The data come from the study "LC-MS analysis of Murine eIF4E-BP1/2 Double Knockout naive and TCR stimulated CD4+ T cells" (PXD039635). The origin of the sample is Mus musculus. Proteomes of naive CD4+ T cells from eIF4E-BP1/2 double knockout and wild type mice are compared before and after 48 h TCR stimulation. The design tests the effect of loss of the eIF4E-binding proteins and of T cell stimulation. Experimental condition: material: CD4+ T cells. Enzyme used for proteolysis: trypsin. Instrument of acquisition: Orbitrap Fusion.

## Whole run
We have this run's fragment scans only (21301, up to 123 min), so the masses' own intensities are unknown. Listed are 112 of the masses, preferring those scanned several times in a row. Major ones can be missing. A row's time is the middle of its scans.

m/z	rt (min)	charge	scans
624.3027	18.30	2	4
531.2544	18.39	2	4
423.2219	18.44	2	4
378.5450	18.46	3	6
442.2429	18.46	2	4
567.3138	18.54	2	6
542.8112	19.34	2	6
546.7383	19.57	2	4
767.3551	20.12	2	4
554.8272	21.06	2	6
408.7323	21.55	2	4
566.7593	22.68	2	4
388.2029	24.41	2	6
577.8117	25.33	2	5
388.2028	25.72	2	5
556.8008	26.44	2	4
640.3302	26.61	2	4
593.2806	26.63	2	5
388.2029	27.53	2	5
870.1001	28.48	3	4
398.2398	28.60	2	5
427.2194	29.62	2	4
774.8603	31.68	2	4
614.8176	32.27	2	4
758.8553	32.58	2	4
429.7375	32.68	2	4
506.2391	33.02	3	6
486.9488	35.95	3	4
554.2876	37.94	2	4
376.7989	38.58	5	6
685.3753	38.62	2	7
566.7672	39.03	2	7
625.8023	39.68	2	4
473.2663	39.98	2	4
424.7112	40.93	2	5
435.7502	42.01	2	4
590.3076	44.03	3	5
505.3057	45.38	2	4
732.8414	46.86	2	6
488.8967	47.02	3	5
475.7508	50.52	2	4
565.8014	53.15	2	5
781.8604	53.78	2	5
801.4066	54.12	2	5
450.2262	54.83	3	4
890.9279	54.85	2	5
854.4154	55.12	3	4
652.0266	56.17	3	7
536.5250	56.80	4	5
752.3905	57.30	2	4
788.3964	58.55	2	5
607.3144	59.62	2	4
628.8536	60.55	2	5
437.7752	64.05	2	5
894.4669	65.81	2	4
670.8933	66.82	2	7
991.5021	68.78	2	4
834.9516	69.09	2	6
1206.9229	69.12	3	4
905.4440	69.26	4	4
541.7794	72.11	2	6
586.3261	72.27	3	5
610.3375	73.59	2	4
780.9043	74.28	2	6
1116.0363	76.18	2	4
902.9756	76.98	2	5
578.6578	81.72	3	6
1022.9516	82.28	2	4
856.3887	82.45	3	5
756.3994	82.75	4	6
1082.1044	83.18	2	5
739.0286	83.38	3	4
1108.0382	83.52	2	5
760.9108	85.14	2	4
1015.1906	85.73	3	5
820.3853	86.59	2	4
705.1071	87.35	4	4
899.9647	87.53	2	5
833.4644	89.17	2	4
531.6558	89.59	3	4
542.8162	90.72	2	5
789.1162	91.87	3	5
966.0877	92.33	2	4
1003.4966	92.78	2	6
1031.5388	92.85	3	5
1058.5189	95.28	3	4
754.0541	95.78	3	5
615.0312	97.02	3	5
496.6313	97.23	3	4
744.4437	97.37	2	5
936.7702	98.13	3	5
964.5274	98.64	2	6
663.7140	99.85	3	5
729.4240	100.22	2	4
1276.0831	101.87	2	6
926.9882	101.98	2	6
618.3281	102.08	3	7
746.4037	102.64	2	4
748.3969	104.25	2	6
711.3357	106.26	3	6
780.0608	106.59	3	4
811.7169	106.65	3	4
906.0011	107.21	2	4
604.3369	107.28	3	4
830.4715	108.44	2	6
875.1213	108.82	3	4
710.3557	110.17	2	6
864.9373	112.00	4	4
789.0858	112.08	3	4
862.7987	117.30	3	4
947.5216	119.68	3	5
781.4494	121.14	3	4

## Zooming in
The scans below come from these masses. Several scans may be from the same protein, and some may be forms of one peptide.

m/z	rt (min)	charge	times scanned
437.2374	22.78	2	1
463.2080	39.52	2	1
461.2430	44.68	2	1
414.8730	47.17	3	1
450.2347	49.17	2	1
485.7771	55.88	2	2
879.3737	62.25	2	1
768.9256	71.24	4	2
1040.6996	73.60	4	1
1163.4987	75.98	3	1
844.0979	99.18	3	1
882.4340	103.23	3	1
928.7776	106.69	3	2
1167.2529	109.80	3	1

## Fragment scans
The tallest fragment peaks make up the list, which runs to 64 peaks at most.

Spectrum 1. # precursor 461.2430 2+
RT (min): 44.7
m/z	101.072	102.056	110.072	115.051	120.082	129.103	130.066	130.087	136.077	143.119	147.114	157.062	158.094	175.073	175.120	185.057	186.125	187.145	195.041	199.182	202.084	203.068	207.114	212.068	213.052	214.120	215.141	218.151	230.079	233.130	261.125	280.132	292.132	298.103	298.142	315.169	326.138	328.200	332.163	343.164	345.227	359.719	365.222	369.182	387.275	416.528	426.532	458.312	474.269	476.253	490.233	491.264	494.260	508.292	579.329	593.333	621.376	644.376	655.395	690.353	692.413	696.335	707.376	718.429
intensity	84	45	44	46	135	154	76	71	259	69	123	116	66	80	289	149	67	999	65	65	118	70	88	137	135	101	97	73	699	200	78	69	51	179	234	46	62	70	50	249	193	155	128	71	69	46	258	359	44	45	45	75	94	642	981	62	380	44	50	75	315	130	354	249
Peaks accounted for: 175.12 [y1+ +R]; 345.23 [y3+ +GL]; 508.29 [y4+ +Y]; 579.33 [y5+ +A]; 692.41 [y6+ +I]; 230.08 [b2+ +DN]; 343.16 [b3+ +I]; 158.09 [y1-NH3+]; 328.20 [y3-NH3+]; 491.26 [y4-NH3+]; 212.07 [b2-H2O+]; 213.05 [b2-NH3+]; 326.14 [b3-NH3+]; 202.08 [a2+]; 315.17 [a3+]; 292.13 [int AYG]; 136.08 [Imm-Y]
ID: DNIAYGLR
How sure: near certain, 99%
Alternative assignments: none close

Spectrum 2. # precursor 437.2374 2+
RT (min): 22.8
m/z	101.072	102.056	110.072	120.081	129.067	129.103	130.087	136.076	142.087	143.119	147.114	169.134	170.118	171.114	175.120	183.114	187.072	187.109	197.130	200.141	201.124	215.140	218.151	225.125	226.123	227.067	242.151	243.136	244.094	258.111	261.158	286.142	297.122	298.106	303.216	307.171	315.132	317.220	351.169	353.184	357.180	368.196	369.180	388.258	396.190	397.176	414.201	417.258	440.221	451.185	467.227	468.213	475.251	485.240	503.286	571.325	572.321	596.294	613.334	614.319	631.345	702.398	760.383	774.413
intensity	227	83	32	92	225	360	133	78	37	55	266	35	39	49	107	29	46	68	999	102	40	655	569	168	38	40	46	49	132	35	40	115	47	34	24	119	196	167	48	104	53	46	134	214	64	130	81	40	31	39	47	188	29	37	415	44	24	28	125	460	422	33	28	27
Peaks accounted for: 147.11 [y1+ +K]; 218.15 [y2+ +A]; 317.22 [y3+ +V]; 388.26 [y4+ +A]; 503.29 [y5+ +D]; 631.35 [y6+ +Q]; 243.14 [b2+ +EI]; 129.10 [y1-H2O+]; 130.09 [y1-NH3+]; 200.14 [y2-H2O+]; 201.12 [y2-NH3+]; 613.33 [y6-H2O+]; 614.32 [y6-NH3+]; 307.17 [y6-H2O++]; 225.13 [b2-H2O+]; 353.18 [b3-H2O+]; 468.21 [b4-H2O+]; 102.06 [a1+]; 215.14 [a2+]; 143.12 [int AV-CO]; 171.11 [int AV]; 187.07 [int DA]; 242.15 [int IQ]; 244.09 [int QD]; 286.14 [int DAV]; 315.13 [int QDA]; 357.18 [int IQD]; 414.20 [int QDAV]; 101.07 [Imm-Q]
ID: EIQDAVAK
How sure: near certain, 99%
Alternative assignments: none close

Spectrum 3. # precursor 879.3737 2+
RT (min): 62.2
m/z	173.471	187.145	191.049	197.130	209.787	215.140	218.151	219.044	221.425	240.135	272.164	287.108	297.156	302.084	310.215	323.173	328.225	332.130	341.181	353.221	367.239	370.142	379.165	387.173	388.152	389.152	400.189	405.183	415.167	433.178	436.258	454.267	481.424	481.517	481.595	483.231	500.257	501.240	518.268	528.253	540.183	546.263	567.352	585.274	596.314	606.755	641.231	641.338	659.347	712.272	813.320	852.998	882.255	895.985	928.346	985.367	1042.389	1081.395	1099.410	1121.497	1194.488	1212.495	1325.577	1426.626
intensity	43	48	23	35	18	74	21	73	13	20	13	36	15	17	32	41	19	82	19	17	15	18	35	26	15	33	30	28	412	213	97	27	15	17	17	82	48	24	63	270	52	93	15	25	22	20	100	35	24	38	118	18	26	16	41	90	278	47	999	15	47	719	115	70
Peaks accounted for: 218.15 [y2+ +AK]; 379.17 [y3+ +C(cm)]; 540.18 [y4+ +C(cm)]; 641.23 [y5+ +T]; 712.27 [y6+ +A]; 813.32 [y7+ +T]; 928.35 [y8+ +D]; 985.37 [y9+ +G]; 1042.39 [y10+ +G]; 1099.41 [y11+ +G]; 1212.50 [y12+ +I]; 606.76 [y12++]; 1325.58 [y13+ +I]; 1426.63 [y14+ +T]; 219.04 [b2+ +GC(cm)]; 332.13 [b3+ +I]; 433.18 [b4+ +T]; 546.26 [b5+ +I]; 659.35 [b6+ +I]; 1081.40 [y11-H2O+]; 1194.49 [y12-H2O+]; 415.17 [b4-H2O+]; 528.25 [b5-H2O+]; 641.34 [b6-H2O+]; 191.05 [a2+]; 405.18 [a4+]; 518.27 [a5+]; 187.15 [int IT-CO]; 197.13 [int IT-H2O]; 215.14 [int IT]; 310.22 [int ITI-H2O]; 328.23 [int ITI]
ID: GC(cm)ITIIGGGDTATC(cm)C(cm)AK
How sure: near certain, 99%
Alternative assignments: none close

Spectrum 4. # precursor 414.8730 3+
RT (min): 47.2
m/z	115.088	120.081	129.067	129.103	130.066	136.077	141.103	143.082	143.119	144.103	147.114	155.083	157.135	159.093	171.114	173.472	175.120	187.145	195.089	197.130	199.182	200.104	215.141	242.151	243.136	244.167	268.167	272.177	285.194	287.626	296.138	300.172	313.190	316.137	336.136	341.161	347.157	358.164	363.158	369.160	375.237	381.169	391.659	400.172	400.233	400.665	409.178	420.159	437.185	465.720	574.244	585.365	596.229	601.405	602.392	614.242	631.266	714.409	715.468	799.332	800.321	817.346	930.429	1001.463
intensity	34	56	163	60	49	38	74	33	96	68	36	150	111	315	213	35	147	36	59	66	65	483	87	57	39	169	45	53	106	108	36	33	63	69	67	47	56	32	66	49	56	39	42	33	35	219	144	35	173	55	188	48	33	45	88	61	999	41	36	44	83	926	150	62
Peaks accounted for: 175.12 [y1+ +R]; 336.14 [y2+ +C(cm)]; 437.19 [y3+ +T]; 574.24 [y4+ +H]; 287.63 [y4++]; 631.27 [y5+ +G]; 316.14 [y5++]; 817.35 [y6+ +W]; 409.18 [y6++]; 930.43 [y7+ +L]; 465.72 [y7++]; 1001.46 [y8+ +A]; 171.11 [b2+ +LG]; 242.15 [b3+ +A]; 313.19 [b4+ +A]; 420.16 [y3-NH3+]; 614.24 [y5-NH3+]; 799.33 [y6-H2O+]; 800.32 [y6-NH3+]; 400.17 [y6-H2O++]; 400.67 [y6-NH3++]; 143.12 [a2+]; 285.19 [a4+]; 115.09 [int AA-CO]; 129.07 [int GA]; 143.08 [int AA]; 195.09 [int GH]; 200.10 [int GAA]; 272.18 [int LW-CO]; 296.14 [int GHT]; 300.17 [int LW]; 381.17 [int WGH]; 159.09 [Imm-W]
ID: LGAALWGHTC(cm)R
How sure: near certain, 99%
Alternative assignments: none close

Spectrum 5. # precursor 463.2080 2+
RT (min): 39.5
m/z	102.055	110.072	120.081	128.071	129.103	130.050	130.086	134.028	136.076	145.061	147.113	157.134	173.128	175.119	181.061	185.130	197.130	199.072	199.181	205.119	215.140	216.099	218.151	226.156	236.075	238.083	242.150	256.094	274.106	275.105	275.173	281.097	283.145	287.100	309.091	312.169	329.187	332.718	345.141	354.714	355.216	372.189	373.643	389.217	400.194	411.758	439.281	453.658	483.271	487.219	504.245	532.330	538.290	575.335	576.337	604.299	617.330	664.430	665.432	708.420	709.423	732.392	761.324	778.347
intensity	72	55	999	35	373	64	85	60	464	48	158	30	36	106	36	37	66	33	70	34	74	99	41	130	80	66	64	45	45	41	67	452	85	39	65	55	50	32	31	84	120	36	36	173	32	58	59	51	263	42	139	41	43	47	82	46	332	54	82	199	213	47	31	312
Peaks accounted for: 147.11 [y1+ +K]; 218.15 [y2+ +A]; 275.17 [y3+ +G]; 389.22 [y4+ +N]; 504.25 [y5+ +D]; 617.33 [y6+ +L]; 778.35 [y7+ +C(cm)]; 309.09 [b2+ +FC(cm)]; 129.10 [y1-H2O+]; 130.09 [y1-NH3+]; 372.19 [y4-NH3+]; 487.22 [y5-NH3+]; 761.32 [y7-NH3+]; 281.10 [a2+]; 275.11 [int C(cm)L]; 287.10 [int DNG]; 120.08 [Imm-F]
ID: FC(cm)LDNGAK
How sure: near certain, 99%
Alternative assignments: none close

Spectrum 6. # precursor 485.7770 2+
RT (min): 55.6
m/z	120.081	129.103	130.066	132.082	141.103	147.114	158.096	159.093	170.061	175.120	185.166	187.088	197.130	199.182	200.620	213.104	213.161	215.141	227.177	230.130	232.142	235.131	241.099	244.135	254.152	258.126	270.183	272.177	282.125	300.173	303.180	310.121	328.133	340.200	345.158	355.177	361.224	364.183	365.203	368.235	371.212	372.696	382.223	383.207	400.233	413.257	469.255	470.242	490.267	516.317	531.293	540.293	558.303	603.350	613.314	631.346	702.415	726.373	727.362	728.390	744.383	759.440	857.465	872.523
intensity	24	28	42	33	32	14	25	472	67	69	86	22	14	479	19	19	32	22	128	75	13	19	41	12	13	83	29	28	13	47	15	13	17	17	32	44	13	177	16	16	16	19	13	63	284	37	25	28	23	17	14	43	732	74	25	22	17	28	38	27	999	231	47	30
Peaks accounted for: 175.12 [y1+ +R]; 232.14 [y2+ +G]; 303.18 [y3+ +A]; 400.23 [y4+ +P]; 200.62 [y4++]; 244.14 [y5++ +S]; 558.30 [y6+ +A]; 744.38 [y7+ +W]; 372.70 [y7++]; 857.47 [y8+ +L]; 227.18 [b2+ +LL]; 413.26 [b3+ +W]; 158.10 [y1-NH3+]; 382.22 [y4-H2O+]; 383.21 [y4-NH3+]; 469.26 [y5-H2O+]; 470.24 [y5-NH3+]; 235.13 [y5-H2O++]; 540.29 [y6-H2O+]; 726.37 [y7-H2O+]; 727.36 [y7-NH3+]; 364.18 [y7-NH3++]; 199.18 [a2+]; 230.13 [int WA-CO]; 258.13 [int WA]; 272.18 [int LW-CO]; 300.17 [int LW]; 345.16 [int WAS]; 371.21 [int LWA]; 159.09 [Imm-W]
ID: LLWASPAGR
How sure: near certain, 99%
Alternative assignments: none close

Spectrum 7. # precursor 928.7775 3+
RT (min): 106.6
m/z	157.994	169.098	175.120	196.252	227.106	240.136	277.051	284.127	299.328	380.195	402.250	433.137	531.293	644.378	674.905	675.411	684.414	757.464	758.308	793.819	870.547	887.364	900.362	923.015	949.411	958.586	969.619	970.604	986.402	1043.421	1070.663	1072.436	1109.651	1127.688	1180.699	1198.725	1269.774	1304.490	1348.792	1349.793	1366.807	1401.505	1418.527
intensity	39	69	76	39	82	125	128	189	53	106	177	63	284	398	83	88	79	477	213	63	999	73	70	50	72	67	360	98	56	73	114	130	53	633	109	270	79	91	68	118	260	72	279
Peaks accounted for: 175.12 [y1+ +R]; 402.25 [y3+ +NL]; 531.29 [y4+ +E]; 644.38 [y5+ +L]; 757.46 [y6+ +L]; 870.55 [y7+ +I]; 969.62 [y8+ +V]; 1070.66 [y9+ +T]; 1127.69 [y10+ +G]; 1198.73 [y11+ +A]; 1269.77 [y12+ +A]; 1366.81 [y13+ +P]; 277.05 [b2+ +DC(cm)]; 433.14 [b4+ +VG]; 758.31 [b7+ +PEV]; 1072.44 [b10+ +ENA]; 1304.49 [b12+ +C(cm)A]; 1418.53 [b13+ +N]; 1348.79 [y13-H2O+]; 1349.79 [y13-NH3+]; 674.91 [y13-H2O++]; 1401.51 [b13-NH3+]; 169.10 [int PA]; 227.11 [int PE]; 240.14 [int PAA]; 284.13 [int GPE]; 675.41 [y13-H2O++ isotope]
ID: DC(cm)VGPEVENAC(cm)ANPAAGTVILLENLR
How sure: near certain, 99%
Alternative assignments: none close

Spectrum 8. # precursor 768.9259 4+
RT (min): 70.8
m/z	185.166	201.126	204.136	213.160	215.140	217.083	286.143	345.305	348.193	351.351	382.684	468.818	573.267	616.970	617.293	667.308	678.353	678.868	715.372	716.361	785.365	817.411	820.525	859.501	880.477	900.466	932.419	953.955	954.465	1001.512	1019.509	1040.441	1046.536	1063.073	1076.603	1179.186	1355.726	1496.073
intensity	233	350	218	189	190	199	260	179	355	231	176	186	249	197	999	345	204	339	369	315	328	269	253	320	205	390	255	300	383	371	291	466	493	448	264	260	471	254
Peaks accounted for: 204.14 [y2+ +GK]; 348.19 [y4+ +GS]; 617.29 [y7+ +GPN(deam)]; 716.36 [y8+ +V]; 900.47 [y10+ +AL]; 1001.51 [y11+ +T]; 1355.73 [y15+]; 678.35 [y15++]; 1063.07 [y22++]; 820.53 [b7+]; 859.50 [b15++]; 1179.19 [b22++]
ID: RPEKPVLQGLTFTLHPGTVTALVGPN(deam)GSGK
How sure: very likely, 85%
Alternative assignments: something unlisted (long shot, 15%)

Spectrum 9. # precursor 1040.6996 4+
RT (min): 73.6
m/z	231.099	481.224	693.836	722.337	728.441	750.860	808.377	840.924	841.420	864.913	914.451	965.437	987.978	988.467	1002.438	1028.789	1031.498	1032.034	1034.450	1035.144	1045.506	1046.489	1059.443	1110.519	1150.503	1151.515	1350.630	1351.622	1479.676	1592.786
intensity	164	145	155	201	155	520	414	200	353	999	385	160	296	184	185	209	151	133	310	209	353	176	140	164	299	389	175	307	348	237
Peaks accounted for: 1031.50 [y9+]; 693.84 [y12++ +PEE]; 722.34 [y13++ +G]; 750.86 [y14++ +G]; 808.38 [y15++ +D]; 864.91 [y16++ +I]; 914.45 [y17++ +V]; 987.98 [y18++ +F]; 1045.51 [y19++ +D]; 1034.45 [y28+++]; 231.10 [b2+ +TE]; 1002.44 [b9+]; 1059.44 [b10+ +G]
ID: TELESPEESGPPEDEEDAEDFVIDGGPEEAAAKEEEQR
How sure: very likely, 90%
Alternative assignments: none close

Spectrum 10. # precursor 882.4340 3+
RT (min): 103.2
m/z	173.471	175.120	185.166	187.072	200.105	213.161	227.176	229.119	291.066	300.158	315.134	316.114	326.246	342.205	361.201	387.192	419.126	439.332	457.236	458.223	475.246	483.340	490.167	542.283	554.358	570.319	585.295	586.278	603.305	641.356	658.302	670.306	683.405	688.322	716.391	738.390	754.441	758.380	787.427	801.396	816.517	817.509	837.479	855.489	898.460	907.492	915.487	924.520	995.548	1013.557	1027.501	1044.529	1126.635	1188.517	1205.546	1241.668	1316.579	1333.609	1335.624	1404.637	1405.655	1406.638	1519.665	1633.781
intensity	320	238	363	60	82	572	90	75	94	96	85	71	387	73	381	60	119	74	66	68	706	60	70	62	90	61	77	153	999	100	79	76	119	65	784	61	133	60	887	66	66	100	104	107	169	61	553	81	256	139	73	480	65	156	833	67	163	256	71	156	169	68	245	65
Peaks accounted for: 175.12 [y1+ +R]; 361.20 [y2+ +W]; 475.25 [y3+ +N]; 603.31 [y4+ +Q]; 716.39 [y5+ +L]; 787.43 [y6+ +A]; 915.49 [y7+ +Q]; 1044.53 [y8+ +E]; 1205.55 [y9+ +C(cm)]; 1333.61 [y10+ +Q]; 1404.64 [y11+ +A]; 1519.67 [y12+ +D]; 213.16 [b2+ +VL]; 326.25 [b3+ +I]; 439.33 [b4+ +L]; 554.36 [b5+ +D]; 683.41 [b6+ +E]; 754.44 [b7+ +A]; 855.49 [b8+ +T]; 1013.56 [b10+ +SA]; 1126.64 [b11+ +L]; 1241.67 [b12+ +D]; 457.24 [y3-H2O+]; 458.22 [y3-NH3+]; 585.30 [y4-H2O+]; 586.28 [y4-NH3+]; 898.46 [y7-NH3+]; 1027.50 [y8-NH3+]; 1188.52 [y9-NH3+]; 1316.58 [y10-NH3+]; 658.30 [y10-H2O++]; 837.48 [b8-H2O+]; 924.52 [b9-H2O+]; 995.55 [b10-H2O+]; 185.17 [a2+]; 187.07 [int DA]; 200.11 [int AQ]; 227.18 [int LI]; 229.12 [int LD]; 291.07 [int C(cm)E]; 300.16 [int ALD]; 315.13 [int DAQ]; 316.11 [int DEA]; 342.21 [int ILD]; 387.19 [int SALD]; 419.13 [int QC(cm)E]; 490.17 [int AQC(cm)E]
ID: VLILDEATSALDAQC(cm)EQALQNWR
How sure: near certain, 99%
Alternative assignments: none close

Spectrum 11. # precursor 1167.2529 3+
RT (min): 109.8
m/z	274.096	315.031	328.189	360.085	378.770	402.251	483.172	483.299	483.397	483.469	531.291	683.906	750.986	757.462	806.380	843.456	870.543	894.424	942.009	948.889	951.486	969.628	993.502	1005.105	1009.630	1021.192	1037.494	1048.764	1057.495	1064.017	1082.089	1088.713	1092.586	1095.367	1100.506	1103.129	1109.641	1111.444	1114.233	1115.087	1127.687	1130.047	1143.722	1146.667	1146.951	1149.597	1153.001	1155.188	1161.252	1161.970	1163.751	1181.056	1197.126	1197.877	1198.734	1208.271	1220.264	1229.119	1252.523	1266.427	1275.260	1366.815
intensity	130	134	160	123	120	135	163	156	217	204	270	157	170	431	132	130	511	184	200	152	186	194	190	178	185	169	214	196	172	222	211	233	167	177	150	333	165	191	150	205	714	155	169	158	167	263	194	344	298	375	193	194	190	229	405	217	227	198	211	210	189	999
Compared with scan 7, this peptide measures about 715.43 Da heavier. Recurring here: that scan's y3+, y4+, y6+, y7+, y8+, y10+, y11+ and y13+.
Peaks accounted for: 402.25 [y3+ +NLR]; 531.29 [y4+ +E]; 757.46 [y6+ +LL]; 870.54 [y7+ +I]; 969.63 [y8+ +V]; 1127.69 [y10+ +GT]; 1198.73 [y11+ +A]; 1366.82 [y13+ +PA]; 683.91 [y13++]; 328.19 [b3+ +DVL]; 894.42 [b16++]; 1161.25 [p-H2O+++]
ID: DVLFLKDC(cm)VGPEVENAC(cm)ANPAAGTVILLENLR
How sure: very likely, 90%
Alternative assignments: none close

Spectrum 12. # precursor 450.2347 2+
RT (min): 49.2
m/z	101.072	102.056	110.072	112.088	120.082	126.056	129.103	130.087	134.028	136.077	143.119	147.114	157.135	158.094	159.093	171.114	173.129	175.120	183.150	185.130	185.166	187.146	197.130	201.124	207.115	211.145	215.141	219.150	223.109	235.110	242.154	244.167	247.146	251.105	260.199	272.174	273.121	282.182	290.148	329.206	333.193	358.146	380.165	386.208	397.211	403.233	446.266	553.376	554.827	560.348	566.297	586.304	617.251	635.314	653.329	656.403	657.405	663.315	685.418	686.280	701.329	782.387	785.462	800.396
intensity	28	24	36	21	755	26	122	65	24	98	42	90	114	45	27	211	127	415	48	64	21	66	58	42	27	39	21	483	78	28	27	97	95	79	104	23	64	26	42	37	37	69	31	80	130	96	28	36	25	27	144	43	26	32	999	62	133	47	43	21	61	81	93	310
Peaks accounted for: 175.12 [y1+ +R]; 290.15 [y2+ +D]; 403.23 [y3+ +L]; 566.30 [y4+ +Y]; 653.33 [y5+ +S]; 800.40 [y6+ +F]; 247.15 [b2+ +VF]; 158.09 [y1-NH3+]; 273.12 [y2-NH3+]; 386.21 [y3-NH3+]; 635.31 [y5-H2O+]; 782.39 [y6-H2O+]; 219.15 [a2+]; 207.12 [int FS-CO]; 223.11 [int SY-CO]; 235.11 [int FS]; 251.11 [int SY]; 112.09 [Imm-R-NH3]; 120.08 [Imm-F]; 136.08 [Imm-Y]
ID: VFSYLDR
How sure: near certain, 99%
Alternative assignments: none close

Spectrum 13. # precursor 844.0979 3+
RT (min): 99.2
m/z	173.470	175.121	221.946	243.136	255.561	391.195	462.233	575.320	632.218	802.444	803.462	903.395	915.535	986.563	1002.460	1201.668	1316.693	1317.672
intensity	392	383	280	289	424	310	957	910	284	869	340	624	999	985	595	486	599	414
Peaks accounted for: 175.12 [y1+ +R]; 391.20 [y3+ +TD]; 462.23 [y4+ +A]; 575.32 [y5+ +I]; 802.44 [y7+ +NL]; 915.54 [y8+ +L]; 986.56 [y9+ +A]; 1201.67 [y11+ +NT]; 1316.69 [y12+ +D]; 903.40 [b8+]; 1002.46 [b9+ +V]
ID: LTQNADC(cm)VVVLDNTALNLIATDR
How sure: near certain, 99%
Alternative assignments: none close

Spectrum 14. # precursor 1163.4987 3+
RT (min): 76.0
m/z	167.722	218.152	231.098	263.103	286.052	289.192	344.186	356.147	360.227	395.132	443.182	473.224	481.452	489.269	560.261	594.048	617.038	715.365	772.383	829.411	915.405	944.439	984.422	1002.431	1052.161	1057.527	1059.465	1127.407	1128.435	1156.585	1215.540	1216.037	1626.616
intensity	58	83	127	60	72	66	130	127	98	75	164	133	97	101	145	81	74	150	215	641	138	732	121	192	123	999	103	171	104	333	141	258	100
Against scan 9, this peptide measures about 671.30 Da lighter. Shared peaks include scan 9's b2+, b9+ and b10+.
Peaks accounted for: 218.15 [y2+ +AK]; 289.19 [y3+ +A]; 360.23 [y4+ +A]; 489.27 [y5+ +E]; 715.37 [y7+ +PE]; 772.38 [y8+ +G]; 829.41 [y9+ +G]; 944.44 [y10+ +D]; 1057.53 [y11+ +I]; 1156.59 [y12+ +V]; 1215.54 [y23++]; 231.10 [b2+ +TE]; 344.19 [b3+ +L]; 473.22 [b4+ +E]; 560.26 [b5+ +S]; 915.41 [b8+ +PEE]; 1002.43 [b9+ +S]; 1059.47 [b10+ +G]; 984.42 [b9-H2O+]; 263.10 [int DF]; 356.15 [int PEE]; 443.18 [int ESPE]; 1216.04 [y23++ isotope]
ID: TELESPEESGPPEDEEDAEDFVIDGGPEEAAAK
How sure: near certain, 99%
Alternative assignments: none close

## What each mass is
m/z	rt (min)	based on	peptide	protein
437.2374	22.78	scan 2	EIQDAVAK	Tap2
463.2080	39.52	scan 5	FC(cm)LDNGAK	Pgk1
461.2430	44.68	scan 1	DNIAYGLR	Tap2
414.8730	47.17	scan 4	LGAALWGHTC(cm)R	Ptprcap
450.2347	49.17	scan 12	VFSYLDR	Tap2
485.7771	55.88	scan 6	LLWASPAGR	Ptprcap
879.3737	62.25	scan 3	GC(cm)ITIIGGGDTATC(cm)C(cm)AK	Pgk1
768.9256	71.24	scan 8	RPEKPVLQGLTFTLHPGTVTALVGPN(deam)GSGK	Tap2
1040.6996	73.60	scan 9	TELESPEESGPPEDEEDAEDFVIDGGPEEAAAKEEEQR	Ptprcap
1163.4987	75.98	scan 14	TELESPEESGPPEDEEDAEDFVIDGGPEEAAAK	Ptprcap
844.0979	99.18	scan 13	LTQNADC(cm)VVVLDNTALNLIATDR	Tubg1
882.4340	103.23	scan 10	VLILDEATSALDAQC(cm)EQALQNWR	Tap2
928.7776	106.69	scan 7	DC(cm)VGPEVENAC(cm)ANPAAGTVILLENLR	Pgk1
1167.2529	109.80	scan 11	DVLFLKDC(cm)VGPEVENAC(cm)ANPAAGTVILLENLR	Pgk1

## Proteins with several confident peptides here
- Scans 1, 2, 8, 10 and 12: 5 peptides of Antigen peptide transporter 2 (Tap2, P36371). These scans cover residues 319-326, 442-448, 479-508, 561-568 and 626-648 of its 702 residues.
- Scans 3, 5, 7 and 11: 4 peptides of Phosphoglycerate kinase 1 (Pgk1, P09411). These scans cover residues 49-56, 92-123 and 366-382 of its 417 residues.
- Scans 4, 6, 9 and 14: 4 peptides of Protein tyrosine phosphatase receptor type C-associated protein (Ptprcap, Q64697). These scans cover residues 70-89 and 95-132 of its 197 residues.